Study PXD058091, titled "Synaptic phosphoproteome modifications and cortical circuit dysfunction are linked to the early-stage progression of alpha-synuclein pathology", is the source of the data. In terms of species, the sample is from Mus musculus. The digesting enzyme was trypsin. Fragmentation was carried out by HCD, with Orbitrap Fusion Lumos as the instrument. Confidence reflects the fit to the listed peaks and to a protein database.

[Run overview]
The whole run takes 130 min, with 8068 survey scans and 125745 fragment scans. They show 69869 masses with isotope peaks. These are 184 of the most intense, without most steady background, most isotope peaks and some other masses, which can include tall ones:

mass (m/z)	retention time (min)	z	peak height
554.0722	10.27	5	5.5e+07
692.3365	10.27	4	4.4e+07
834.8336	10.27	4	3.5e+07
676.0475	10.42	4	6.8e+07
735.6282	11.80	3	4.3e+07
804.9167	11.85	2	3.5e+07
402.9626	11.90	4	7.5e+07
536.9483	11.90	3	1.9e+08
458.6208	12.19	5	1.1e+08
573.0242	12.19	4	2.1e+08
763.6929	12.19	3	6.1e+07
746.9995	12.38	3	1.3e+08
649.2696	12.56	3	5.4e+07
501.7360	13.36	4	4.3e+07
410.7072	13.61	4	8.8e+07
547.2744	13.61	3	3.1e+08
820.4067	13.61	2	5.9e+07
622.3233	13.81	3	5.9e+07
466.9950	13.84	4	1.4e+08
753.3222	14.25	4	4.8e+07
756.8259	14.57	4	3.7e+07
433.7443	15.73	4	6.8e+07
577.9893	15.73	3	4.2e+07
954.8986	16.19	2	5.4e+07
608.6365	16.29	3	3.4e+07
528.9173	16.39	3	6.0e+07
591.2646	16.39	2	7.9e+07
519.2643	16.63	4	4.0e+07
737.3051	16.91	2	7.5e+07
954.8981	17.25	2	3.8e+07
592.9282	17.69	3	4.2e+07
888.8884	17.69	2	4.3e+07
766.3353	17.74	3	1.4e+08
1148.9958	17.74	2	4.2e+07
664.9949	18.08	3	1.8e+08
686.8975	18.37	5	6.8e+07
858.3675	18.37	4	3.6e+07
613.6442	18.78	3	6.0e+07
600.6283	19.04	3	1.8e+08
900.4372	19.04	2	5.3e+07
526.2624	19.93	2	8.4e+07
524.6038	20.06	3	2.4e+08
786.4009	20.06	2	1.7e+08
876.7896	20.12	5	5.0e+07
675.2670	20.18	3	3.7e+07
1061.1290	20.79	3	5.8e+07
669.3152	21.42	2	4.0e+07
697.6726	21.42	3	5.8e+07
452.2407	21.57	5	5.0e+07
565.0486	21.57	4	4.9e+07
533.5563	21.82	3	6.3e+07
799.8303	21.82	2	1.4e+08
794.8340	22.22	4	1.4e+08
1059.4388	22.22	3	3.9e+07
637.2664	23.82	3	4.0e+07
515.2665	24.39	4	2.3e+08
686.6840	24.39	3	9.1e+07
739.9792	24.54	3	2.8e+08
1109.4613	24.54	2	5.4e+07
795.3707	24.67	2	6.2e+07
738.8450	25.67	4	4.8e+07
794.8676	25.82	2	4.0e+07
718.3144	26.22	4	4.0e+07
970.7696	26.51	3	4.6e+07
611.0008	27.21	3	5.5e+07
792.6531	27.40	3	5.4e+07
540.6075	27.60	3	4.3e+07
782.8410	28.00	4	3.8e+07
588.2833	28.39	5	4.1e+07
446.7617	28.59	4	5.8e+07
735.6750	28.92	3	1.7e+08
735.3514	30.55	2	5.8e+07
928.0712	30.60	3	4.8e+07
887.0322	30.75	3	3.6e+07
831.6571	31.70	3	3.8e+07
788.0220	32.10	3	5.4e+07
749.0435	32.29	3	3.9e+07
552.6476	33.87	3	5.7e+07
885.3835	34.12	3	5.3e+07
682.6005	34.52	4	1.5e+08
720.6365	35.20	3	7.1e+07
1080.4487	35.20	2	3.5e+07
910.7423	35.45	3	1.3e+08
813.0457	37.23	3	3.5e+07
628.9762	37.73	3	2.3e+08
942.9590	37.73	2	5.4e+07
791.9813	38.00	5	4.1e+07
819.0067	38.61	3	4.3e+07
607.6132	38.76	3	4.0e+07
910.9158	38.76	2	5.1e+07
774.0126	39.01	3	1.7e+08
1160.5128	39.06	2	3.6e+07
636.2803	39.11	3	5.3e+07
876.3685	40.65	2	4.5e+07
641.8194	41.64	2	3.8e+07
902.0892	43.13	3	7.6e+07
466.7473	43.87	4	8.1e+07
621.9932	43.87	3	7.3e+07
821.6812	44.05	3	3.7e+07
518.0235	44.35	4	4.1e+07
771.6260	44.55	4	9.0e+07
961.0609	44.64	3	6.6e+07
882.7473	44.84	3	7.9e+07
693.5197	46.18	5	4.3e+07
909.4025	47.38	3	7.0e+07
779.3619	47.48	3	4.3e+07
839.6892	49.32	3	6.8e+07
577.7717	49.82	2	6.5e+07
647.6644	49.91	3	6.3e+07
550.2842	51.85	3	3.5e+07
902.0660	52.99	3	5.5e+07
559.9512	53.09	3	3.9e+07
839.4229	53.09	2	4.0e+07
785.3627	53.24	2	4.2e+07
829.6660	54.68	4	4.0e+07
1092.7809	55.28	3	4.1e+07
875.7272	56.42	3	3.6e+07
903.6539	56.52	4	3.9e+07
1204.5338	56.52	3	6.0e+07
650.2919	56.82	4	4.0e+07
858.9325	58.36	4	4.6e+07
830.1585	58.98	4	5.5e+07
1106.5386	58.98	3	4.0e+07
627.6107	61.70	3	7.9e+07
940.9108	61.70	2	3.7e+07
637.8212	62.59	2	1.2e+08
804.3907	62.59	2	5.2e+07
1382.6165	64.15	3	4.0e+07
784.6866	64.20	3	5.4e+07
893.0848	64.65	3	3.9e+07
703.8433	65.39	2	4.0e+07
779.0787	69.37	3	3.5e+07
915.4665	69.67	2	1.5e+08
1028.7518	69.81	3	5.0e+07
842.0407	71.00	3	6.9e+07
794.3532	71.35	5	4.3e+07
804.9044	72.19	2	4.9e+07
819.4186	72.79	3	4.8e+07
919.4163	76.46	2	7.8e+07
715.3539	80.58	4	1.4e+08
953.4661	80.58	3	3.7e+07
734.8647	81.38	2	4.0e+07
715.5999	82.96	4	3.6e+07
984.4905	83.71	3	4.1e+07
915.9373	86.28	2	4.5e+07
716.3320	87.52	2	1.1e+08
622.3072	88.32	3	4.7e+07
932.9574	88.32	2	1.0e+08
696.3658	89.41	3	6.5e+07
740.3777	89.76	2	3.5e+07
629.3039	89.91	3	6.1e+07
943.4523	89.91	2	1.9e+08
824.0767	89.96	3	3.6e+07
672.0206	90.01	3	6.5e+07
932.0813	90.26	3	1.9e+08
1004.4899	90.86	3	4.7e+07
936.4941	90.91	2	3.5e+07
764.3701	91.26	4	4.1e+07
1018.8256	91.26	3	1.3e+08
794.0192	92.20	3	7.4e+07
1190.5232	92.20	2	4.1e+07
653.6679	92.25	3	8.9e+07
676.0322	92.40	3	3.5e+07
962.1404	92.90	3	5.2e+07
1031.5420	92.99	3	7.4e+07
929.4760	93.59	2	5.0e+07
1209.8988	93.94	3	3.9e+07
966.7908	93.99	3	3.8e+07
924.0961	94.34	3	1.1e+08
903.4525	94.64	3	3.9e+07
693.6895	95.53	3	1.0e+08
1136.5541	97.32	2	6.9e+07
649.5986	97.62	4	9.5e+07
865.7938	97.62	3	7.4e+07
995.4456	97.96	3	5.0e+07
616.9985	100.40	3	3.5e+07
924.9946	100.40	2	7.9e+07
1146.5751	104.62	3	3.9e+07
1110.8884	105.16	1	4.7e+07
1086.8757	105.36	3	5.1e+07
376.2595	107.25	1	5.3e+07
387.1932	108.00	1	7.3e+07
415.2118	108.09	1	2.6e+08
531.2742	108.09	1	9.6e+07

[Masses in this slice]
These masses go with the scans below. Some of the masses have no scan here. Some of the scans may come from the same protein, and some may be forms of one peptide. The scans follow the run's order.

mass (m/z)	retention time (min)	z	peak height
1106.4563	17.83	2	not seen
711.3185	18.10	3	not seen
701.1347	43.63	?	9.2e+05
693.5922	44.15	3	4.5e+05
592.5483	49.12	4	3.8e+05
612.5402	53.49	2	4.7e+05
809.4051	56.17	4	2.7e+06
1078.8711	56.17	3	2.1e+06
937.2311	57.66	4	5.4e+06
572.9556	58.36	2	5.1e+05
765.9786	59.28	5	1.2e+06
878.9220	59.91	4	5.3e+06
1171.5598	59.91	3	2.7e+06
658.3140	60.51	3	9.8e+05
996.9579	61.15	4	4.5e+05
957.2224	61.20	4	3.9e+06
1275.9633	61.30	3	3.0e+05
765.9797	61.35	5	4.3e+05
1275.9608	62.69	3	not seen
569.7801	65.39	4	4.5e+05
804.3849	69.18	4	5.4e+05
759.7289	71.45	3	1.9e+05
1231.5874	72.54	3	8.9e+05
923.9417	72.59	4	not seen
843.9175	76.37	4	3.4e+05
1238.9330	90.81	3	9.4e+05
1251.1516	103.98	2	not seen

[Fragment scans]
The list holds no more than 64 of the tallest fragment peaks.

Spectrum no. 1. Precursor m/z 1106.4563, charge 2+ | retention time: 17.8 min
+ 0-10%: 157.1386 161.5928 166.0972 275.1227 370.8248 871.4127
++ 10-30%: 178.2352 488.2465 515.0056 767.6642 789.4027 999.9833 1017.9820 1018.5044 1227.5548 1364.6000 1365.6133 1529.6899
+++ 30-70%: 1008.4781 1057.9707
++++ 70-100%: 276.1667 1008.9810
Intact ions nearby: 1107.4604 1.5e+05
First choice: LSQSVHHGASS[+79.9663]EGSLS[+79.9663]PDTR 20%; alternatively LSQSVHHGASSEGS[+79.9663]LS[+79.9663]PDTR 15%; alternatively LSQSVHHGAS[+79.9663]SEGSLS[+79.9663]PDTR 15%
The doubt is over which residue is modified.
Ion assignments for the leading candidate: 276.1667 -> y2; 488.2465 -> y4; 789.4027 -> b7

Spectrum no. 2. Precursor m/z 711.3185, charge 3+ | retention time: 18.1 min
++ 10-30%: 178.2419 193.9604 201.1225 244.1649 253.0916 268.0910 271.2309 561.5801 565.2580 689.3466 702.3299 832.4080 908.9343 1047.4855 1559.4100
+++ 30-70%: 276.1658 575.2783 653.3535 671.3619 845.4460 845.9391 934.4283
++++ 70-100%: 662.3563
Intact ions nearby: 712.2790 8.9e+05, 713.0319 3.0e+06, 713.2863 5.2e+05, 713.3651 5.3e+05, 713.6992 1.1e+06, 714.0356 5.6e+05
First choice: LSQSVHHGASS[+79.9663]EGSLSPDTR 25%; alternatively LSQSVHHGAS[+79.9663]SEGSLSPDTR 15%; alternatively LSQS[+79.9663]VHHGASSEGSLSPDTR 15%
The doubt is over which residue is modified.
Ion assignments for the leading candidate: 276.1658 -> y2; 575.2783 -> y5; 832.4080 -> y8; 201.1225 -> b2

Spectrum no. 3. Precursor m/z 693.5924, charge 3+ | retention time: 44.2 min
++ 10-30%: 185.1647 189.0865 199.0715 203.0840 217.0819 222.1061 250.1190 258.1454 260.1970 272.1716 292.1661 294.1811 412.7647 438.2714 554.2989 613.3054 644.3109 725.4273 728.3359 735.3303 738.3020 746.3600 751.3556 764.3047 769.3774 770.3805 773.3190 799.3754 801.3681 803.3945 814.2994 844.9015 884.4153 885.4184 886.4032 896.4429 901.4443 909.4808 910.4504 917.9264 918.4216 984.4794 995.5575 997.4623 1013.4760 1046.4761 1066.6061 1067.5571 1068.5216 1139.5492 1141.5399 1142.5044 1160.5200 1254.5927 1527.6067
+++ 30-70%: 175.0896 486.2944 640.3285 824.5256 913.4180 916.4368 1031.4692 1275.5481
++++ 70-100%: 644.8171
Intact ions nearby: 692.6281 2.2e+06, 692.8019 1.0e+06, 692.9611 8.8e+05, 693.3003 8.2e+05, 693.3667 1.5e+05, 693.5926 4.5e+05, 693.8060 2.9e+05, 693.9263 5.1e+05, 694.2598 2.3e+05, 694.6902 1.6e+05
First choice: MADTSS[+79.9663]MDEDFESDYKK 70%; alternatively MADTS[+79.9663]SMDEDFESDYKK 15%; alternatively MADT[+79.9663]SSMDEDFESDYKK 10%
The doubt is over which residue is modified.
Ion assignments for the leading candidate: 438.2714 -> y3; 640.3285 -> y5; 769.3774 -> y6; 916.4368 -> y7; 1031.4692 -> y8; 1160.5200 -> y9; 1275.5481 -> y10; 203.0840 -> b2; 751.3556 -> y6-H2O; 1013.4760 -> y8-H2O; 1142.5044 -> y9-H2O; 738.3020 -> y12-H3PO4 2+; 175.0896 -> a2

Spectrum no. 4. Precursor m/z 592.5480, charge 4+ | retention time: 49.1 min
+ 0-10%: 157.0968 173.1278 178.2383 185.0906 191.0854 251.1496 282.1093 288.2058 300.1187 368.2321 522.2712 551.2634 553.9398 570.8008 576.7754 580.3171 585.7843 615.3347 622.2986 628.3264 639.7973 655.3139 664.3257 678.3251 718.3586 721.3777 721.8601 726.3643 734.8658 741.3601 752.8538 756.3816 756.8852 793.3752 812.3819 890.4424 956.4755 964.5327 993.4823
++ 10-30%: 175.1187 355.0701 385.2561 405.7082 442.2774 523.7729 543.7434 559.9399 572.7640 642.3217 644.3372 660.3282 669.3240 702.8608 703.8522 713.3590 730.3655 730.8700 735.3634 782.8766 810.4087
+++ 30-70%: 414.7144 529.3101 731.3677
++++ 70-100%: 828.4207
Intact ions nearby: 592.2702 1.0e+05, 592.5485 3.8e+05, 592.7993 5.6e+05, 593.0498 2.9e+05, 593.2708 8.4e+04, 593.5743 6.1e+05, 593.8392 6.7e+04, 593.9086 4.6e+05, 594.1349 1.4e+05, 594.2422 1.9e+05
First choice: LGDQHADKAFSIQGAPSDSGPLR 99%
Ion assignments: 175.1187 -> y1; 288.2058 -> y2; 385.2561 -> y3; 442.2774 -> y4; 529.3101 -> y5; 644.3372 -> y6; 731.3677 -> y7; 828.4207 -> y8; 414.7144 -> y8 2+; 956.4755 -> y10; 551.2634 -> b5; 622.2986 -> b6; 585.7843 -> b11 2+; 642.3217 -> b12 2+; 734.8658 -> b14 2+; 368.2321 -> y3-NH3; 713.3590 -> y7-H2O; 810.4087 -> y8-H2O; 405.7082 -> y8-H2O 2+; 576.7754 -> b11-H2O 2+; 157.0968 -> int(PS-CO); 185.0906 -> int(PS); 282.1093 -> int(PSD-H2O); 300.1187 -> int(PSD); 735.3634 -> b14 2+ iso1

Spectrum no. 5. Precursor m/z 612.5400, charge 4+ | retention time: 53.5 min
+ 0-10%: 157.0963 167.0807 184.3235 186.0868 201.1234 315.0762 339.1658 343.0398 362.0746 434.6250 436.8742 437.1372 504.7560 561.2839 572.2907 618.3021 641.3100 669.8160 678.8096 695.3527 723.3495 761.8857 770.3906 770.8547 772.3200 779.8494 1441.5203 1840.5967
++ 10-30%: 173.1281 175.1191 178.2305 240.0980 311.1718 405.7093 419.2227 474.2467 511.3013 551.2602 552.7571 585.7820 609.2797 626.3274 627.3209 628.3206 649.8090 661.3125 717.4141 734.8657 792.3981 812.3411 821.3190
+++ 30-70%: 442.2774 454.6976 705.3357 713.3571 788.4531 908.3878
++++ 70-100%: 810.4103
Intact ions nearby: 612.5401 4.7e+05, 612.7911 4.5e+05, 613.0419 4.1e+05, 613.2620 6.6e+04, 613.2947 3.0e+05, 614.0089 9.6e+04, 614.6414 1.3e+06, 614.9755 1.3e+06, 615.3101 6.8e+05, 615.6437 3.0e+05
Compared with scan 4, this peptide measures about 79.97 Da heavier. Recurring here: scan 4's b5, b11 2+, b14 2+, y1 and y4. Shifted by that mass, divided by the ion's charge: that scan's y5 to 609.2797, y8 to 908.3878, y8 2+ to 454.6976.
First choice: LGDQHADKAFSIQGAPSDS[+79.9663]GPLR 90%
Ion assignments: 175.1191 -> y1; 442.2774 -> y4; 609.2797 -> y5; 908.3878 -> y8; 454.6976 -> y8 2+; 551.2602 -> b5; 585.7820 -> b11 2+; 734.8657 -> b14 2+; 770.3906 -> b15 2+; 511.3013 -> y5-H3PO4; 626.3274 -> y6-H3PO4; 713.3571 -> y7-H3PO4; 810.4103 -> y8-H3PO4; 405.7093 -> y8-H3PO4 2+; 173.1281 -> int(SI-CO); 186.0868 -> int(QG); 201.1234 -> int(SI)

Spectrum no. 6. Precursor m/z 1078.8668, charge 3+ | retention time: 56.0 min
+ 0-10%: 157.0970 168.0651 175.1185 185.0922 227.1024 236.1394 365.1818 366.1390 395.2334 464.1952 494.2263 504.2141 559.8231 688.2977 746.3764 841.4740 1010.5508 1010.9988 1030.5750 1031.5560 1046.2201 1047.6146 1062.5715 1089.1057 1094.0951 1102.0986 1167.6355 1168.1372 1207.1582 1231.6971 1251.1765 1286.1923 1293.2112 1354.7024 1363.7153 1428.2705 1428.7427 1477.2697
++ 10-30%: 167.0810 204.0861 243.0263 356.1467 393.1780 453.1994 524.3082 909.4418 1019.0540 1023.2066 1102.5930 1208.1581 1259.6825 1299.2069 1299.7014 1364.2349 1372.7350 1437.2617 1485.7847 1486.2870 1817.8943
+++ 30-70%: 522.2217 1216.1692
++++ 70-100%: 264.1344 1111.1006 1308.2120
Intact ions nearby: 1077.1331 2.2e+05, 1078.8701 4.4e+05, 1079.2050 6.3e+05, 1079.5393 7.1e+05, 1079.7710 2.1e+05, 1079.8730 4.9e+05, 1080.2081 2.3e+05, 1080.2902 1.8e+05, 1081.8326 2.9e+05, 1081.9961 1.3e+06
First choice: S[+79.9663]PPEEPSPLPSPTASPNHTLAPASPAPVRPR 90%
Ion assignments: 175.1185 -> y1; 1047.6146 -> y10; 524.3082 -> y10 2+; 559.8231 -> y11 2+; 1019.0540 -> y20 2+; 1062.5715 -> y21 2+; 1111.1006 -> y22 2+; 1167.6355 -> y23 2+; 1216.1692 -> y24 2+; 1259.6825 -> y25 2+; 1308.2120 -> y26 2+; 1372.7350 -> y27 2+; 1437.2617 -> y28 2+; 1485.7847 -> y29 2+; 1023.2066 -> y30 3+; 1030.5750 -> y10-NH3; 1010.5508 -> y20-NH3 2+; 1102.0986 -> y22-H2O 2+; 1102.5930 -> y22-NH3 2+; 1207.1582 -> y24-H2O 2+; 1251.1765 -> y25-NH3 2+; 1299.2069 -> y26-H2O 2+; 1299.7014 -> y26-NH3 2+; 1363.7153 -> y27-H2O 2+; 1364.2349 -> y27-NH3 2+; 1428.7427 -> y28-NH3 2+; 1477.2697 -> y29-NH3 2+; 167.0810 -> b2-H3PO4; 264.1344 -> b3-H3PO4; 393.1780 -> b4-H3PO4; 522.2217 -> b5-H3PO4; 1046.2201 -> precursor-H3PO4 3+; 157.0970 -> int(PS-CO); 185.0922 -> int(PS); 227.1024 -> int(PE); 356.1467 -> int(PEE); 395.2334 -> int(PSPL); 453.1994 -> int(PPEE); 1168.1372 -> y23 2+ iso1; 1486.2870 -> y29 2+ iso1

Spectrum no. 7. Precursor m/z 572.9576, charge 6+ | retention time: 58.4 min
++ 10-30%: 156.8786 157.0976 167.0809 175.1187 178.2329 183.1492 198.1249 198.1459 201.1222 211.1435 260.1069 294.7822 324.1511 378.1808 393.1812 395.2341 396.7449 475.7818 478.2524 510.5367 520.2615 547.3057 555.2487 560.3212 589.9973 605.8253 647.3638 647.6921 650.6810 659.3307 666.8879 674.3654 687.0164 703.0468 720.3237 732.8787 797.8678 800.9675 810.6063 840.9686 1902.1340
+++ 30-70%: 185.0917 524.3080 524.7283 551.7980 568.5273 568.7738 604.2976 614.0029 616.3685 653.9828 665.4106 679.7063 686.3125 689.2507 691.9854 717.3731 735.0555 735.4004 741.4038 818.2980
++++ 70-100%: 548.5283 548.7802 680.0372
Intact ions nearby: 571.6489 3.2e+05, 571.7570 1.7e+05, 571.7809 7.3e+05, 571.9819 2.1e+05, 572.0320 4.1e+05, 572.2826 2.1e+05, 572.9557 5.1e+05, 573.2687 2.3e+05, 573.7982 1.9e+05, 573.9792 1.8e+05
First choice: TPS[+79.9663]PPEEPSPLPSPTASPNHTLAPASPAPVRPR 45%; alternatively T[+79.9663]PSPPEEPSPLPSPTASPNHTLAPASPAPVRPR 45%
The doubt is over which residue is modified.
Ion assignments for the leading candidate: 175.1187 -> y1; 396.7449 -> y7 2+; 475.7818 -> y9 2+; 524.3080 -> y10 2+; 616.3685 -> y12 2+; 666.8879 -> y13 2+; 840.9686 -> y16 2+; 589.9973 -> y17 3+; 647.3638 -> y19 3+; 679.7063 -> y20 3+; 689.2507 -> b6; 818.2980 -> b7; 720.3237 -> b7-H3PO4; 647.6921 -> y19 3+ iso1; 680.0372 -> y20 3+ iso1

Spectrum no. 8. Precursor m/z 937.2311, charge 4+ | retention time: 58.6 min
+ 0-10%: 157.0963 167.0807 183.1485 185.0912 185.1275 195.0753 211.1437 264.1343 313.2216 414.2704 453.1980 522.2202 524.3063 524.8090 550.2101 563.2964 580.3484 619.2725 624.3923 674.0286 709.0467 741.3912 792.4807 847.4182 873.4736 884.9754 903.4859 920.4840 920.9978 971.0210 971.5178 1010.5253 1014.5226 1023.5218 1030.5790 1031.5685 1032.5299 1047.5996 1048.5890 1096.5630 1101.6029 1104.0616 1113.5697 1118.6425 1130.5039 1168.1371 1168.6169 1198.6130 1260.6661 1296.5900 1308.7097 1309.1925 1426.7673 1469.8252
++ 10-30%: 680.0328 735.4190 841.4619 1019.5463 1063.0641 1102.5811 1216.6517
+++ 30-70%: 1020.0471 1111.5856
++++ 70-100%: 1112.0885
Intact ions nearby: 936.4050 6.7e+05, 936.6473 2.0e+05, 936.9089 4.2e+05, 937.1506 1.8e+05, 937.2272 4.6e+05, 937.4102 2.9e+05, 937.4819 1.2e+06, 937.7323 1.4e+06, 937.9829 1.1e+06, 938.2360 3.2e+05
First choice: IAKTPS[+79.9663]PPEEPSPLPSPTASPNHTLAPASPAPVRPR selected as M+1 45%; alternatively IAKTPSPPEEPSPLPSPTAS[+79.9663]PN[+0.9840]HTLAPASPAPVRPR 45%
Ion assignments for the leading candidate: 624.3923 -> y5; 792.4807 -> y7; 1047.5996 -> y10; 524.3063 -> y10 2+; 1118.6425 -> y11; 1469.8252 -> y14; 735.4190 -> y14 2+; 185.1275 -> b2; 313.2216 -> b3; 414.2704 -> b4; 1130.5039 -> b10; 1030.5790 -> y10-NH3; 1101.6029 -> y11-NH3; 1010.5253 -> y20-NH3 2+; 1102.5811 -> y22-NH3 2+; 580.3484 -> b6-H3PO4; 903.4859 -> b9-H3PO4; 1032.5299 -> b10-H3PO4; 1296.5900 -> b12-H2O; 1426.7673 -> b14-H3PO4; 453.1980 -> int(PPEE); 524.8090 -> y10 2+ iso1

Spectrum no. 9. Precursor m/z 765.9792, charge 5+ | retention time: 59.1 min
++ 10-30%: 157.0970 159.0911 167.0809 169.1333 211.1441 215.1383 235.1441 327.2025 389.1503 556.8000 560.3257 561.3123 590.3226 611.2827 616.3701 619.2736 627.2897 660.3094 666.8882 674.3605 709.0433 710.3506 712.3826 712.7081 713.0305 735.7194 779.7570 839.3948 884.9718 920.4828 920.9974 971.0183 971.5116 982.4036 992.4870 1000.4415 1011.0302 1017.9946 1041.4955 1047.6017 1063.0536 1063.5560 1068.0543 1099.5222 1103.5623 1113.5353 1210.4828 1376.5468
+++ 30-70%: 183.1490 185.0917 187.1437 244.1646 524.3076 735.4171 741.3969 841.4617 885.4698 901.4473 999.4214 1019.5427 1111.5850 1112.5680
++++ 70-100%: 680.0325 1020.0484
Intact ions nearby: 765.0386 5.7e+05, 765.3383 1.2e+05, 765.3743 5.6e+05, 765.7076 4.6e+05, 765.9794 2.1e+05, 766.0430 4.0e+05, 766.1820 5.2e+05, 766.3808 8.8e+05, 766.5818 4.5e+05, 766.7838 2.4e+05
First choice: IAKT[+79.9663]PSPPEEPSPLPSPTAS[+79.9663]PN[+0.9840]HTLAPASPAPVRPR 30%; alternatively IAKT[+79.9663]PS[+79.9663]PPEEPSPLPSPTASPNHTLAPASPAPVRPR selected as M+1 25%
Ion assignments for the leading candidate: 1047.6017 -> y10; 524.3076 -> y10 2+; 616.3701 -> y12 2+; 666.8882 -> y13 2+; 735.4171 -> y14 2+; 841.4617 -> y16 2+; 561.3123 -> y16 3+; 660.3094 -> b6-H2O

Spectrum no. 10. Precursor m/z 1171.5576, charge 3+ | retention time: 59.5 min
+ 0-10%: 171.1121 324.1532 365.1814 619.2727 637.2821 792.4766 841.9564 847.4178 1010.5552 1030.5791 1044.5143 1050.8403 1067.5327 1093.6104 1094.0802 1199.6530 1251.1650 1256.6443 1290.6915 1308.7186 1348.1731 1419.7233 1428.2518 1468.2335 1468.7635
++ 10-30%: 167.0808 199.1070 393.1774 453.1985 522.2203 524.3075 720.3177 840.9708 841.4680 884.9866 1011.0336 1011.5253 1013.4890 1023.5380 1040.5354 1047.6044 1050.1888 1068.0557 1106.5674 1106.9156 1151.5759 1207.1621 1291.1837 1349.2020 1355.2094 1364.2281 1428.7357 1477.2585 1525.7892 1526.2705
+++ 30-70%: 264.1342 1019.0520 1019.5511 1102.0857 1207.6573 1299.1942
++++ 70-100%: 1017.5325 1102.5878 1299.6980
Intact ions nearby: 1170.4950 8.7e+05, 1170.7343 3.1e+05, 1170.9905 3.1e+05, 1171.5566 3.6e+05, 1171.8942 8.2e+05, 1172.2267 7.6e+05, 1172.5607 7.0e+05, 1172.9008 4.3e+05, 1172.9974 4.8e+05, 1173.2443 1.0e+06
Relative to scan 6, this peptide measures about 278.07 Da heavier. The peaks in common include that scan's y10, y10 2+ and y20 2+.
First choice: TPS[+79.9663]PPEEPSPLPS[+79.9663]PTASPNHTLAPASPAPVRPR 75%; alternatively T[+79.9663]PSPPEEPSPLPS[+79.9663]PTASPNHTLAPASPAPVRPR 10%
The doubt is over which residue is modified.
Ion assignments for the leading candidate: 792.4766 -> y7; 1047.6044 -> y10; 524.3075 -> y10 2+; 840.9708 -> y16 2+; 1019.0520 -> y20 2+; 1348.1731 -> y26 2+; 1477.2585 -> y28 2+; 199.1070 -> b2; 1030.5791 -> y10-NH3; 1010.5552 -> y20-NH3 2+; 1102.0857 -> y22-H3PO4 2+; 1207.1621 -> y24-H3PO4 2+; 1299.1942 -> y26-H3PO4 2+; 1428.2518 -> y28-H3PO4 2+; 1468.2335 -> y28-H2O 2+; 365.1814 -> b4-H3PO4; 720.3177 -> b7-H3PO4; 171.1121 -> a2; 324.1532 -> int(PPE); 453.1985 -> int(PPEE); 637.2821 -> int(PPEEPS); 841.4680 -> y16 2+ iso1; 1019.5511 -> y20 2+ iso1; 1102.5878 -> y22-H3PO4 2+ iso1; 1207.6573 -> y24-H3PO4 2+ iso1

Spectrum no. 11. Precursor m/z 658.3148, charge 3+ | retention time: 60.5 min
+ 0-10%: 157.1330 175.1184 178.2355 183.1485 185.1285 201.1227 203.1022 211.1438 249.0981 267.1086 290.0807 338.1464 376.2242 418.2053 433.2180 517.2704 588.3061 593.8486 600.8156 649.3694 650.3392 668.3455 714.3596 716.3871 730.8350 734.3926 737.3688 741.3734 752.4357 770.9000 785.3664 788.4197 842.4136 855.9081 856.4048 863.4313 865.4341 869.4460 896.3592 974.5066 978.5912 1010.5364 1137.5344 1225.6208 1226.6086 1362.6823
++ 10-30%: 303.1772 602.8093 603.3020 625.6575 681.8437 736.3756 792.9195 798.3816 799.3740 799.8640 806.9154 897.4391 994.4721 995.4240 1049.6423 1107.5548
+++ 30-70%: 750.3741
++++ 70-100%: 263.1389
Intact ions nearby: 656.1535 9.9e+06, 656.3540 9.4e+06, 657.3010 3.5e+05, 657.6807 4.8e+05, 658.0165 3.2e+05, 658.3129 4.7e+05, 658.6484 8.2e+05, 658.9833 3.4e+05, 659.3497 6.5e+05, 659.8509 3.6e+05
First choice: TES[+79.9663]PRTSGVLSQHHLPF 75%; alternatively T[+79.9663]ESPRTSGVLSQHHLPF 20%
The doubt is over which residue is modified.
Ion assignments for the leading candidate: 263.1389 -> y2; 376.2242 -> y3; 650.3392 -> y5; 865.4341 -> y7; 433.2180 -> y7 2+; 788.4197 -> y14 2+; 896.3592 -> b8; 995.4240 -> b9; 730.8350 -> b13 2+; 799.3740 -> b14 2+; 855.9081 -> b15 2+; 602.8093 -> y11-NH3 2+; 798.3816 -> b8-H3PO4; 897.4391 -> b9-H3PO4; 1010.5364 -> b10-H3PO4; 1225.6208 -> b12-H3PO4; 1362.6823 -> b13-H3PO4; 681.8437 -> b13-H3PO4 2+; 750.3741 -> b14-H3PO4 2+; 806.9154 -> b15-H3PO4 2+; 203.1022 -> a2; 625.6575 -> precursor-H3PO4 3+; 183.1485 -> int(LP-CO); 201.1227 -> int(LS); 211.1438 -> int(LP); 856.4048 -> b15 2+ iso1

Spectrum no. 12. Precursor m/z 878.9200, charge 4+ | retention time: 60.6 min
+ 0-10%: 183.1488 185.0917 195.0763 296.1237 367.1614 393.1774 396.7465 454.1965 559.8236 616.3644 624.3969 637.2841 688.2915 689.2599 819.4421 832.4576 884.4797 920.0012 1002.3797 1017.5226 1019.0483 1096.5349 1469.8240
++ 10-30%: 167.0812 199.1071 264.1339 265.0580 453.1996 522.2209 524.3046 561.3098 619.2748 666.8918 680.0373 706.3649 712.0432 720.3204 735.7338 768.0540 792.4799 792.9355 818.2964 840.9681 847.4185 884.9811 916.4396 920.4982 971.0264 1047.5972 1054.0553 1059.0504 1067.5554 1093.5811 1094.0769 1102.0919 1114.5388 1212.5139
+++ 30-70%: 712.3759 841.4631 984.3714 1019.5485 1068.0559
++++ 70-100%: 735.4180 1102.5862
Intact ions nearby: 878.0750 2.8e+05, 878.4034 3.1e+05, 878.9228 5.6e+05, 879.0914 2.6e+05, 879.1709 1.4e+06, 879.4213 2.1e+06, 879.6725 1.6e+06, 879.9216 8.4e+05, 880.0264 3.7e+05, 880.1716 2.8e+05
Against scan 6, the neutral mass is about 278.07 Da heavier. Shared peaks include that scan's y10, y10 2+, y11 2+ and y20 2+.
First choice: TPS[+79.9663]PPEEPSPLPS[+79.9663]PTASPNHTLAPASPAPVRPR 85%; alternatively T[+79.9663]PSPPEEPSPLPS[+79.9663]PTASPNHTLAPASPAPVRPR 5%
The doubt is over which residue is modified.
Ion assignments for the leading candidate: 624.3969 -> y5; 792.4799 -> y7; 396.7465 -> y7 2+; 1047.5972 -> y10; 524.3046 -> y10 2+; 559.8236 -> y11 2+; 616.3644 -> y12 2+; 666.8918 -> y13 2+; 1469.8240 -> y14; 735.4180 -> y14 2+; 840.9681 -> y16 2+; 884.4797 -> y17 2+; 920.0012 -> y18 2+; 1019.0483 -> y20 2+; 199.1071 -> b2; 689.2599 -> b6; 818.2964 -> b7; 1002.3797 -> b9; 1212.5139 -> b11; 832.4576 -> y16-NH3 2+; 1102.0919 -> y22-H3PO4 2+; 720.3204 -> b7-H3PO4; 984.3714 -> b9-H2O; 1114.5388 -> b11-H3PO4; 453.1996 -> int(PPEE); 637.2841 -> int(PPEEPS); 920.4982 -> y18 2+ iso1

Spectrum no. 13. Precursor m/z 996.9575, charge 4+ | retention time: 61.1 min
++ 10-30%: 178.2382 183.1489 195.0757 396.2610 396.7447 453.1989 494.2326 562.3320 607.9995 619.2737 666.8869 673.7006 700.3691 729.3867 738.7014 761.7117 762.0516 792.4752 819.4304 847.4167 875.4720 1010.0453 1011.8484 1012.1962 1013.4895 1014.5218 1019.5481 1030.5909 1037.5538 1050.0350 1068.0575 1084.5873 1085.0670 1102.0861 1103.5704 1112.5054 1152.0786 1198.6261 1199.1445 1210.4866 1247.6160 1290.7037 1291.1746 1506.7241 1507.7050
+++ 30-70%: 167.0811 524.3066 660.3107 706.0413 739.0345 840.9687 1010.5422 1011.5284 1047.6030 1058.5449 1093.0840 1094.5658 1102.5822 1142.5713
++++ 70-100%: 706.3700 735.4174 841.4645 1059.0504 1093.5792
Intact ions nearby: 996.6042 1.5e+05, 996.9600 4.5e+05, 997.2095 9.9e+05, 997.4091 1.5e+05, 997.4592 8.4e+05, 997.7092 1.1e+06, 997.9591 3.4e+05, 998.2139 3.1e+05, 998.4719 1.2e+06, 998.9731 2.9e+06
Against scan 12, this peptide measures about 472.15 Da heavier. Shared peaks include that scan's y7, y7 2+, y10, y10 2+, y13 2+, y14 2+ and y16 2+.
First choice: IAKT[+79.9663]PS[+79.9663]PPEEPSPLPS[+79.9663]PTAS[+79.9663]PNHTLAPASPAPVRPR 55%; alternatively IAKT[+79.9663]PS[+79.9663]PPEEPS[+79.9663]PLPSPTAS[+79.9663]PNHTLAPASPAPVRPR 30%
The doubt is over which residue is modified.
Ion assignments for the leading candidate: 792.4752 -> y7; 396.7447 -> y7 2+; 1047.6030 -> y10; 524.3066 -> y10 2+; 666.8869 -> y13 2+; 735.4174 -> y14 2+; 840.9687 -> y16 2+; 1059.0504 -> y20 2+; 706.3700 -> y20 3+; 1247.6160 -> y23 2+; 494.2326 -> b4; 1210.4866 -> b10; 1030.5909 -> y10-NH3; 875.4720 -> y17-H3PO4 2+; 1010.0453 -> y20-H3PO4 2+; 1050.0350 -> y20-H2O 2+; 1198.6261 -> y23-H3PO4 2+; 396.2610 -> b4-H3PO4; 660.3107 -> b6-H3PO4; 1112.5054 -> b10-H3PO4; 1506.7241 -> b14-H3PO4; 453.1989 -> int(PPEE); 841.4645 -> y16 2+ iso1

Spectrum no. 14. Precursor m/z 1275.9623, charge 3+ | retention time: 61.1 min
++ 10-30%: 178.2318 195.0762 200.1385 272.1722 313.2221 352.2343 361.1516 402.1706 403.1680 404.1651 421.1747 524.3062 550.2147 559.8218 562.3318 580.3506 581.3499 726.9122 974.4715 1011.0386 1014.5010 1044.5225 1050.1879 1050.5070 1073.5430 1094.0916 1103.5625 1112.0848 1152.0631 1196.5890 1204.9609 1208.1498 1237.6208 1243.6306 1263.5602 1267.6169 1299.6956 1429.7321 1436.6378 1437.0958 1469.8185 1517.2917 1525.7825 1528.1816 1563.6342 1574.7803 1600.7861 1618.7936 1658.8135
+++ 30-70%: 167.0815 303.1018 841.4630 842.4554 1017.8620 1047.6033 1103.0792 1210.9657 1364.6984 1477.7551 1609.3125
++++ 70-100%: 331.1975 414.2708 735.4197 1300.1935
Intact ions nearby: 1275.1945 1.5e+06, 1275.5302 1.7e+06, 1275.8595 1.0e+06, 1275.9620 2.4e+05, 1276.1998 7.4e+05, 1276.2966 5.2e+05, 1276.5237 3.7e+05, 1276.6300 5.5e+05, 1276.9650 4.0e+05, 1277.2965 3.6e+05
Relative to scan 12, the neutral mass is about 313.21 Da heavier. The peaks in common include scan 12's y10, y10 2+, y11 2+, y14 and y14 2+.
First choice: IAKTPS[+79.9663]PPEEPS[+79.9663]PLPSPTASPN[+0.9840]HTLAPASPAPVRPR 90%
Ion assignments: 272.1722 -> y2; 1047.6033 -> y10; 524.3062 -> y10 2+; 559.8218 -> y11 2+; 1469.8185 -> y14; 735.4197 -> y14 2+; 841.4630 -> y16 2+; 1574.7803 -> y30 2+; 313.2221 -> b3; 414.2708 -> b4; 726.9122 -> y14-NH3 2+; 1011.0386 -> y20-NH3 2+; 1103.0792 -> y22-NH3 2+; 1208.1498 -> y24-NH3 2+; 1299.6956 -> y26-H3PO4 2+; 1525.7825 -> y30-H3PO4 2+; 1609.3125 -> y31-H3PO4 2+; 580.3506 -> b6-H3PO4

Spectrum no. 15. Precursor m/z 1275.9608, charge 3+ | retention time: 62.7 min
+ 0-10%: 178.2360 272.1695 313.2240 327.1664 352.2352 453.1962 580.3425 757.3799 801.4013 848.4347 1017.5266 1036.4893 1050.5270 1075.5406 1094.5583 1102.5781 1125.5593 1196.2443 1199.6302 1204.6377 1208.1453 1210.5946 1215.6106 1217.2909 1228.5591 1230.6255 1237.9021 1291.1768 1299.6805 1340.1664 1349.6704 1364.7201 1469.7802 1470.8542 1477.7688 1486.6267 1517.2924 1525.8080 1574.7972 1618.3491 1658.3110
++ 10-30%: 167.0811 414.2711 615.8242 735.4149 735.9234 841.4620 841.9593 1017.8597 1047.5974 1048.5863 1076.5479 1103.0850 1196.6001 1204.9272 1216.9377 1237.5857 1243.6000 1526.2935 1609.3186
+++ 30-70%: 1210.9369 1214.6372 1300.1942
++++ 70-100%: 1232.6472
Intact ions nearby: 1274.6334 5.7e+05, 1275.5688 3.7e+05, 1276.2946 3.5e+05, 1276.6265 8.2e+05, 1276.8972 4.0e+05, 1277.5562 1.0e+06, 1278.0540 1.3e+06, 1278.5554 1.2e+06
Same precursor as scan 14, but 2 min later. A modification may sit on another residue here, which would move the fragments between the two sites. Shared peaks include scan 14's b3, b4, y2, y10, y14 2+, y16 2+ and y30 2+.
First choice: IAKTPS[+79.9663]PPEEPSPLPS[+79.9663]PTASPN[+0.9840]HTLAPASPAPVRPR 90%
Ion assignments: 272.1695 -> y2; 1047.5974 -> y10; 735.4149 -> y14 2+; 841.4620 -> y16 2+; 1574.7972 -> y30 2+; 313.2240 -> b3; 414.2711 -> b4; 1102.5781 -> y22-H3PO4 2+; 1299.6805 -> y26-H3PO4 2+; 1340.1664 -> y26-NH3 2+; 1525.8080 -> y30-H3PO4 2+; 1609.3186 -> y31-H3PO4 2+; 580.3425 -> b6-H3PO4; 735.9234 -> y14 2+ iso1; 841.9593 -> y16 2+ iso1; 1103.0850 -> y22-H3PO4 2+ iso1

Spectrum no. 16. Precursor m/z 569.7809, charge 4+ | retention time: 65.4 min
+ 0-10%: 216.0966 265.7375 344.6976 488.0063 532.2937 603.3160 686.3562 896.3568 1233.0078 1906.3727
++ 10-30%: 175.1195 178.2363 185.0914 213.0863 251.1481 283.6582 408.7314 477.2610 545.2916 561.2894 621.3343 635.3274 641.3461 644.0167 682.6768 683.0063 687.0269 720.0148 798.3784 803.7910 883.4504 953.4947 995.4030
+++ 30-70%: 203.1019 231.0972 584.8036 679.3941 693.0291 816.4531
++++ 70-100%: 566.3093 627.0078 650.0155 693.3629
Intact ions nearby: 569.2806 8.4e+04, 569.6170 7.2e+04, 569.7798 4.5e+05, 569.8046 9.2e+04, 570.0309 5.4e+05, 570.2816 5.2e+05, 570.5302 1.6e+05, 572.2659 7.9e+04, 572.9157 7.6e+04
First choice: TES[+79.9663]PRTSGVLSQHHLPFFR 70%; alternatively TESPRTS[+79.9663]GVLSQHHLPFFR 15%; alternatively TESPRT[+79.9663]SGVLSQHHLPFFR 10%
The doubt is over which residue is modified.
Ion assignments for the leading candidate: 175.1195 -> y1; 566.3093 -> y4; 283.6582 -> y4 2+; 679.3941 -> y5; 816.4531 -> y6; 408.7314 -> y6 2+; 477.2610 -> y7 2+; 584.8036 -> y9 2+; 641.3461 -> y10 2+; 627.0078 -> y16 3+; 682.6768 -> y17 3+; 231.0972 -> b2; 896.3568 -> b8; 213.0863 -> b2-H2O; 798.3784 -> b8-H3PO4; 203.1019 -> a2; 545.2916 -> precursor-H3PO4 4+; 216.0966 -> int(SQ); 251.1481 -> int(HL); 683.0063 -> y17 3+ iso1

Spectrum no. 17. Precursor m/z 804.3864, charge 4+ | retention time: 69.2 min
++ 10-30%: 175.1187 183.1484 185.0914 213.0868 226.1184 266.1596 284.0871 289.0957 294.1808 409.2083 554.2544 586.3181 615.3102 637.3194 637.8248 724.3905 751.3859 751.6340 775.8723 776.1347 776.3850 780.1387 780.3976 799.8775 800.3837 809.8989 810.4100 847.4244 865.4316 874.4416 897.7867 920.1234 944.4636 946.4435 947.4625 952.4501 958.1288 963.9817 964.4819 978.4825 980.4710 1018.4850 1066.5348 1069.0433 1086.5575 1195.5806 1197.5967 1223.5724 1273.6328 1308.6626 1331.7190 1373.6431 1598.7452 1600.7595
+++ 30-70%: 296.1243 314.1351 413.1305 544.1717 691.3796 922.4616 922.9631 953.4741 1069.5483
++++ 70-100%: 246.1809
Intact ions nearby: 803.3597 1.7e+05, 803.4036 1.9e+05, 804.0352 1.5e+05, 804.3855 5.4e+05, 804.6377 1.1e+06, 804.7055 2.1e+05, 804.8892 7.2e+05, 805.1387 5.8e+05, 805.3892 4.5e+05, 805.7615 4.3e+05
First choice: DPTLC[+57.0215]QHKPLT[+79.9663]PQGDDFSELRIPAGDVK 90%
Ion assignments: 246.1809 -> y2; 586.3181 -> y6; 1331.7190 -> y12; 809.8989 -> y15 2+; 922.4616 -> y17 2+; 615.3102 -> y17 3+; 213.0868 -> b2; 314.1351 -> b3; 963.9817 -> y18-H3PO4 2+; 1069.0433 -> y20-H3PO4 2+; 296.1243 -> b3-H2O; 409.2083 -> b4-H2O; 1273.6328 -> b11-H3PO4; 637.3194 -> b11-H3PO4 2+; 185.0914 -> a2; 799.8775 -> precursor-H2O 4+; 226.1184 -> int(PAG); 637.8248 -> b11-H3PO4 2+ iso1; 922.9631 -> y17 2+ iso1; 964.4819 -> y18-H3PO4 2+ iso1; 1069.5483 -> y20-H3PO4 2+ iso1

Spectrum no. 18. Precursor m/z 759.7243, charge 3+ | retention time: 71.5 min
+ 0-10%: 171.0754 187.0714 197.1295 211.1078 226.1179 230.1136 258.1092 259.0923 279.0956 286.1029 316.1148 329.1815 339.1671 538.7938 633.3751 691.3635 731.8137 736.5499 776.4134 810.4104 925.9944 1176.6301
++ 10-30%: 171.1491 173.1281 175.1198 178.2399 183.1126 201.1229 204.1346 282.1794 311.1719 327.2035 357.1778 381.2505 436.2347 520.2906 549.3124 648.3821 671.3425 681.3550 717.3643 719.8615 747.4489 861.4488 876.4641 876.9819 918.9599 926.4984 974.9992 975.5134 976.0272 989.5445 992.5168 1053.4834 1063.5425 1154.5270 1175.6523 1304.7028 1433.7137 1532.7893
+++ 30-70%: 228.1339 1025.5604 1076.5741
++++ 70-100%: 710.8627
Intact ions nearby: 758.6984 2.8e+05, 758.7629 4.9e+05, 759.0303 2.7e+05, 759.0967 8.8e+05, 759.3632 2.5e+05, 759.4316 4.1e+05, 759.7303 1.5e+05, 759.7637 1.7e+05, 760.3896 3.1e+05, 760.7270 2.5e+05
First choice: VTQLDSTVEEVSLQDINMKK 99%
Ion assignments: 520.2906 -> y4; 633.3751 -> y5; 876.4641 -> y7; 989.5445 -> y8; 1076.5741 -> y9; 538.7938 -> y9 2+; 1175.6523 -> y10; 1304.7028 -> y11; 1433.7137 -> y12; 717.3643 -> y12 2+; 1532.7893 -> y13; 974.9992 -> y17 2+; 201.1229 -> b2; 329.1815 -> b3; 183.1126 -> b2-H2O; 311.1719 -> b3-H2O; 173.1281 -> a2; 357.1778 -> int(QLD)

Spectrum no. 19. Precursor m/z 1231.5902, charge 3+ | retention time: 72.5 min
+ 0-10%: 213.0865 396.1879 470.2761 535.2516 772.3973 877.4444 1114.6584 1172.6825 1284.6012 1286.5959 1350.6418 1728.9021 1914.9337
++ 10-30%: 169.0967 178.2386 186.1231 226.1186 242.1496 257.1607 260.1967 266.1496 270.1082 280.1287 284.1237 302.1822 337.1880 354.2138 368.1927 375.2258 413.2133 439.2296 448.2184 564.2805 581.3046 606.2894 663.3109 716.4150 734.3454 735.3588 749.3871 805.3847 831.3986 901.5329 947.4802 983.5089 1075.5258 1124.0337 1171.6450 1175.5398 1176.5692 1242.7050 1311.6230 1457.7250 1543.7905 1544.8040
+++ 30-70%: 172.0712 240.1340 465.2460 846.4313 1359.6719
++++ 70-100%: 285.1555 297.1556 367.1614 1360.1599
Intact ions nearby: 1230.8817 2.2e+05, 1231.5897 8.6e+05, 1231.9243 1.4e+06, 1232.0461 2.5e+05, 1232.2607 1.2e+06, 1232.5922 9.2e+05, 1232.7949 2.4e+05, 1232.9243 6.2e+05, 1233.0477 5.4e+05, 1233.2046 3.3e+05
First choice: GNLQPAPAQPPGDPAAQAS[+79.9663]VSN[+0.9840]GEDAGGGVGKELVDLK 75%
Ion assignments: 260.1967 -> y2; 375.2258 -> y3; 716.4150 -> y6; 901.5329 -> y8; 1114.6584 -> y11; 1171.6450 -> y12; 1242.7050 -> y13; 1543.7905 -> y16; 772.3973 -> y16 2+; 172.0712 -> b2; 285.1555 -> b3; 413.2133 -> b4; 581.3046 -> b6; 749.3871 -> b8; 877.4444 -> b9; 1176.5692 -> y25-H3PO4 2+; 1359.6719 -> y29-H3PO4 2+; 396.1879 -> b4-NH3; 564.2805 -> b6-NH3; 257.1607 -> a3; 240.1340 -> int(APA); 266.1496 -> int(PAP); 270.1082 -> int(PGD); 284.1237 -> int(DPA); 297.1556 -> int(QPA); 337.1880 -> int(PAPA); 367.1614 -> int(PPGD); 368.1927 -> int(APAQ); 439.2296 -> int(PAAQA); 465.2460 -> int(PAPAQ); 535.2516 -> int(PPGDPA); 1544.8040 -> y16 iso1

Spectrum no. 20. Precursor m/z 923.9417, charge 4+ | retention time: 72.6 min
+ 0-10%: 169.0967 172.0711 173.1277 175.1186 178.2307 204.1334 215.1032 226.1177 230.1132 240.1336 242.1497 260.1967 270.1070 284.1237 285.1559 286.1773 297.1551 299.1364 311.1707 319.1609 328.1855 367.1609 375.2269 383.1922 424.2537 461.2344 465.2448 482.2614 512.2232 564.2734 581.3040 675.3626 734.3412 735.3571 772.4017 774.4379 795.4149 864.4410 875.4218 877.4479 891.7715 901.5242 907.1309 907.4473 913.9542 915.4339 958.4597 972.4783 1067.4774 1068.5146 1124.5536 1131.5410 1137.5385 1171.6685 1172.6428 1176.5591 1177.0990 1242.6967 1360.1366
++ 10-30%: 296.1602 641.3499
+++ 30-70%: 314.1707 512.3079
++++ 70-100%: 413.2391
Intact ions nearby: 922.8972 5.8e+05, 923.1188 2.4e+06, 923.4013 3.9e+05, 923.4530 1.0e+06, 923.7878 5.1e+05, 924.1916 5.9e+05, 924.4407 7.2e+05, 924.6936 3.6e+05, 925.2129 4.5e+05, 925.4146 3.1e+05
First choice: GNLQPAPAQPPGDPAAQAS[+79.9663]VSN[+0.9840]GEDAGGGVGKELVDLK 65%; alternatively GNLQPAPAQPPGDPAAQAS[+79.9663]VSNGEDAGGGVGKELVDLK selected as M+1 10%; alternatively GNLQPAPAQPPGDPAAQASVS[+79.9663]NGEDAGGGVGKELVDLK selected as M+1 10%
Ion assignments for the leading candidate: 260.1967 -> y2; 375.2269 -> y3; 901.5242 -> y8; 1171.6685 -> y12; 1242.6967 -> y13; 772.4017 -> y16 2+; 1360.1366 -> y28 2+; 172.0711 -> b2; 285.1559 -> b3; 581.3040 -> b6; 877.4479 -> b9; 864.4410 -> y18-H2O 2+; 913.9542 -> y19-H2O 2+; 564.2734 -> b6-NH3

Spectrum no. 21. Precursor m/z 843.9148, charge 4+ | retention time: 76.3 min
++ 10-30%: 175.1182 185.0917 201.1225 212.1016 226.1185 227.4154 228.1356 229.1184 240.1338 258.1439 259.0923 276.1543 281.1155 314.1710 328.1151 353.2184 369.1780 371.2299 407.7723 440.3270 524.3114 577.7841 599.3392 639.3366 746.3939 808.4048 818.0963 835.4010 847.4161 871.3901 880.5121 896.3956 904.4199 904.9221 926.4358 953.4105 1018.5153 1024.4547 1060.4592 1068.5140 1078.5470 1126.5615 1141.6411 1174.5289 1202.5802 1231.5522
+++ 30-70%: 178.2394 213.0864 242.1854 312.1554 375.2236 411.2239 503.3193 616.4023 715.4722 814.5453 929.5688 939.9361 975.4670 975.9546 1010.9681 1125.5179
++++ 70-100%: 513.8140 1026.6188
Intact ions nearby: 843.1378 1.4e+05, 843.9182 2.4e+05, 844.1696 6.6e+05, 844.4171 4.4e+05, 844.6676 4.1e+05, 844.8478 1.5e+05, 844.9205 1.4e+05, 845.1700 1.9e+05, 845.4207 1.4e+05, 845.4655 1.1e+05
First choice: IKEEVLS[+79.9663]ESETEAHQDAAALDPDVVIKVEK 65%; alternatively IKEEVLSES[+79.9663]ETEAHQDAAALDPDVVIKVEK 25%; alternatively IKEEVLSESET[+79.9663]EAHQDAAALDPDVVIKVEK 5%
The doubt is over which residue is modified.
Ion assignments for the leading candidate: 276.1543 -> y2; 375.2236 -> y3; 503.3193 -> y4; 616.4023 -> y5; 715.4722 -> y6; 814.5453 -> y7; 407.7723 -> y7 2+; 929.5688 -> y8; 1026.6188 -> y9; 513.8140 -> y9 2+; 1141.6411 -> y10; 242.1854 -> b2; 371.2299 -> b3; 599.3392 -> b5; 953.4105 -> b16 2+; 1024.4547 -> b18 2+; 258.1439 -> y2-H2O; 353.2184 -> b3-H2O; 1126.5615 -> b10-H3PO4; 904.4199 -> b16-H3PO4 2+; 939.9361 -> b17-H3PO4 2+; 975.4670 -> b18-H3PO4 2+; 1010.9681 -> b19-H3PO4 2+; 185.0917 -> int(DP-CO); 201.1225 -> int(EV-CO); 213.0864 -> int(DP); 229.1184 -> int(EV); 259.0923 -> int(EE); 312.1554 -> int(PDV); 314.1710 -> int(DVV); 328.1151 -> int(DPD); 411.2239 -> int(PDVV); 524.3114 -> int(PDVVI); 904.9221 -> b16-H3PO4 2+ iso1

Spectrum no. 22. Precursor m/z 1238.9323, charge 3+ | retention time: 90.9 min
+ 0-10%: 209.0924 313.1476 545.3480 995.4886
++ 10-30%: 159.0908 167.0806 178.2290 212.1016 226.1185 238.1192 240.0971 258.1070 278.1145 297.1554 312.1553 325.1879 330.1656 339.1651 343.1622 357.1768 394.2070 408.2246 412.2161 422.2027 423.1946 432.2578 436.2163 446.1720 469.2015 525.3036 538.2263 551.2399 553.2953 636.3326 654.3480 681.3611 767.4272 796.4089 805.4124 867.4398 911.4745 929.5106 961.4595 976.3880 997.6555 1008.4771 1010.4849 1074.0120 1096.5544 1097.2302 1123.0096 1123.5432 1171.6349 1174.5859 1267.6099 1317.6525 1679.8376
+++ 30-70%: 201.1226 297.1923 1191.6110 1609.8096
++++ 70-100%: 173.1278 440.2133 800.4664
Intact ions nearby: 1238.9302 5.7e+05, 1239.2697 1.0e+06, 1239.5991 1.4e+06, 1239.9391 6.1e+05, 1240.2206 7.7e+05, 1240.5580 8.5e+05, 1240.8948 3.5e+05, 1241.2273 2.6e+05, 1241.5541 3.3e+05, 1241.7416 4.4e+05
First choice: SIEPGGIDITLSSSLPQAGDS[+79.9663]PPEDNKEPGTLWVK 90%
Ion assignments: 432.2578 -> y3; 545.3480 -> y4; 800.4664 -> y7; 929.5106 -> y8; 1171.6349 -> y10; 1609.8096 -> y14; 805.4124 -> y14 2+; 1123.0096 -> y20 2+; 201.1226 -> b2; 330.1656 -> b3; 654.3480 -> b7; 796.4089 -> y14-H2O 2+; 961.4595 -> y18-H3PO4 2+; 1074.0120 -> y20-H3PO4 2+; 1317.6525 -> y25-H3PO4 2+; 312.1553 -> b3-H2O; 636.3326 -> b7-H2O; 173.1278 -> a2; 212.1016 -> int(PGG); 226.1185 -> int(PQ); 297.1554 -> int(PQA); 325.1879 -> int(PGGI); 343.1622 -> int(GGID); 412.2161 -> int(KEPG); 440.2133 -> int(PGGID); 469.2015 -> int(PQAGD); 553.2953 -> int(PGGIDI); 159.0908 -> W immonium

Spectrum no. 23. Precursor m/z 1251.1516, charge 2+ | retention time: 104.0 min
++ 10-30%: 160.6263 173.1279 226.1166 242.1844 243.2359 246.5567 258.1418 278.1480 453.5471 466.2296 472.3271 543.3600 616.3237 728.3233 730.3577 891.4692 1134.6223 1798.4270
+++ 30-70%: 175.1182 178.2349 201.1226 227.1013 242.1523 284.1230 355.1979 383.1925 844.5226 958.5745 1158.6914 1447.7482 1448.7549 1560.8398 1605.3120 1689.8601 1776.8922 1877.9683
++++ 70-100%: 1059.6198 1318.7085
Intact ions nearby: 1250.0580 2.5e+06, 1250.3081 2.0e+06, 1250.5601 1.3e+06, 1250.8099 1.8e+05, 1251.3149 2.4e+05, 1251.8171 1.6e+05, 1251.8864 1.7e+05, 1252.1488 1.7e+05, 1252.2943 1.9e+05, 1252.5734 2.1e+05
First choice: GALPEGVTSELEC[+57.0215]VTNSTLAAIIR 99%
Ion assignments: 175.1182 -> y1; 472.3271 -> y4; 543.3600 -> y5; 844.5226 -> y8; 958.5745 -> y9; 1059.6198 -> y10; 1158.6914 -> y11; 1318.7085 -> y12; 1447.7482 -> y13; 1560.8398 -> y14; 1689.8601 -> y15; 1776.8922 -> y16; 1877.9683 -> y17; 242.1523 -> b3; 173.1279 -> int(VT-CO); 201.1226 -> int(VT); 227.1013 -> int(PE); 284.1230 -> int(PEG); 383.1925 -> int(PEGV); 1448.7549 -> y13 iso1

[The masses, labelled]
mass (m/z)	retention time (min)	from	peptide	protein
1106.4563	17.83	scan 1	LSQSVHHGASS[+79.9663]EGSLS[+79.9663]PDTR (only a guess)	Wasf3, if the peptide is right
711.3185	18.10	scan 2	LSQSVHHGASS[+79.9663]EGSLSPDTR (only a guess)	Wasf3, if the peptide is right
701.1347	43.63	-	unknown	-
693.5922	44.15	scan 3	MADTSS[+79.9663]MDEDFESDYKK (site uncertain)	Usp32
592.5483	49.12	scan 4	LGDQHADKAFSIQGAPSDSGPLR	Amph
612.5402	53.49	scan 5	LGDQHADKAFSIQGAPSDS[+79.9663]GPLR	Amph
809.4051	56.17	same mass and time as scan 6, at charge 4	S[+79.9663]PPEEPSPLPSPTASPNHTLAPASPAPVRPR	Amph
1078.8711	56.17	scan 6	S[+79.9663]PPEEPSPLPSPTASPNHTLAPASPAPVRPR	Amph
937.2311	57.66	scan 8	IAKTPS[+79.9663]PPEEPSPLPSPTASPNHTLAPASPAPVRPR selected as M+1 (modification uncertain)	Amph
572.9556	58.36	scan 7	TPS[+79.9663]PPEEPSPLPSPTASPNHTLAPASPAPVRPR (site uncertain)	Amph
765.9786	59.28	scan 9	IAKT[+79.9663]PSPPEEPSPLPSPTAS[+79.9663]PN[+0.9840]HTLAPASPAPVRPR (only a guess)	Amph, if the peptide is right
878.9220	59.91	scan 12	TPS[+79.9663]PPEEPSPLPS[+79.9663]PTASPNHTLAPASPAPVRPR (site uncertain)	Amph
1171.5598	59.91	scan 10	TPS[+79.9663]PPEEPSPLPS[+79.9663]PTASPNHTLAPASPAPVRPR (site uncertain)	Amph
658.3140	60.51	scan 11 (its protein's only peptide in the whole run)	TES[+79.9663]PRTSGVLSQHHLPF (site uncertain)	Map2k7 (or a close relative) (rests on one peptide)
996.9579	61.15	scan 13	IAKT[+79.9663]PS[+79.9663]PPEEPSPLPS[+79.9663]PTAS[+79.9663]PNHTLAPASPAPVRPR (site uncertain)	Amph
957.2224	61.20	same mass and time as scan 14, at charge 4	IAKTPS[+79.9663]PPEEPS[+79.9663]PLPSPTASPN[+0.9840]HTLAPASPAPVRPR	Amph
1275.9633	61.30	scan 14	IAKTPS[+79.9663]PPEEPS[+79.9663]PLPSPTASPN[+0.9840]HTLAPASPAPVRPR	Amph
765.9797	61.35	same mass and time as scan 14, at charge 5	IAKTPS[+79.9663]PPEEPS[+79.9663]PLPSPTASPN[+0.9840]HTLAPASPAPVRPR	Amph
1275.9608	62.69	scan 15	IAKTPS[+79.9663]PPEEPSPLPS[+79.9663]PTASPN[+0.9840]HTLAPASPAPVRPR	Amph
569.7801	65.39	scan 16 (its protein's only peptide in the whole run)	TES[+79.9663]PRTSGVLSQHHLPFFR (site uncertain)	Map2k7 (or a close relative) (rests on one peptide)
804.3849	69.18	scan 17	DPTLC[+57.0215]QHKPLT[+79.9663]PQGDDFSELRIPAGDVK	Usp32
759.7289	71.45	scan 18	VTQLDSTVEEVSLQDINMKK	Wasf3
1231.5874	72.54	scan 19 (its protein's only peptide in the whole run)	GNLQPAPAQPPGDPAAQAS[+79.9663]VSN[+0.9840]GEDAGGGVGKELVDLK (uncertain)	Ubfd1, if the peptide is right (rests on one peptide)
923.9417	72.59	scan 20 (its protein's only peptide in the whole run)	GNLQPAPAQPPGDPAAQAS[+79.9663]VSN[+0.9840]GEDAGGGVGKELVDLK (modification uncertain)	Ubfd1 (rests on one peptide)
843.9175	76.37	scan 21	IKEEVLS[+79.9663]ESETEAHQDAAALDPDVVIKVEK (site uncertain)	Anapc4
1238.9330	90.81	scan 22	SIEPGGIDITLSSSLPQAGDS[+79.9663]PPEDNKEPGTLWVK	Ncoa7
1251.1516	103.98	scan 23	GALPEGVTSELEC[+57.0215]VTNSTLAAIIR	Wasf3

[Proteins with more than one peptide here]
- Scans 3 and 17: 2 peptides of Ubiquitin carboxyl-terminal hydrolase 32 (Usp32, F8VPZ3). These scans cover residues 1316-1343 and 1583-1599 of its 1604 residues.
- Scans 4, 5, 6, 7, 8, 10, 12, 13, 14 and 15: 4 peptides of Amphiphysin (Amph, Q7TQF7). These scans cover residues 234-292 of its 686 residues. Scan 9 may belong here too.
- Scans 11 and 16: 2 peptides of Isoform 2 of Dual specificity mitogen-activated protein kinase kinase 7 (Map2k7, Q8CE90-2). These scans cover residues 401-419 of its 419 residues. Each could also come from a close relative.
- Scans 18 and 23: 2 peptides of Actin-binding protein WASF3 (Wasf3, Q8VHI6). These scans cover residues 16-39 and 80-99 of its 501 residues. Scans 1 and 2 may belong here too.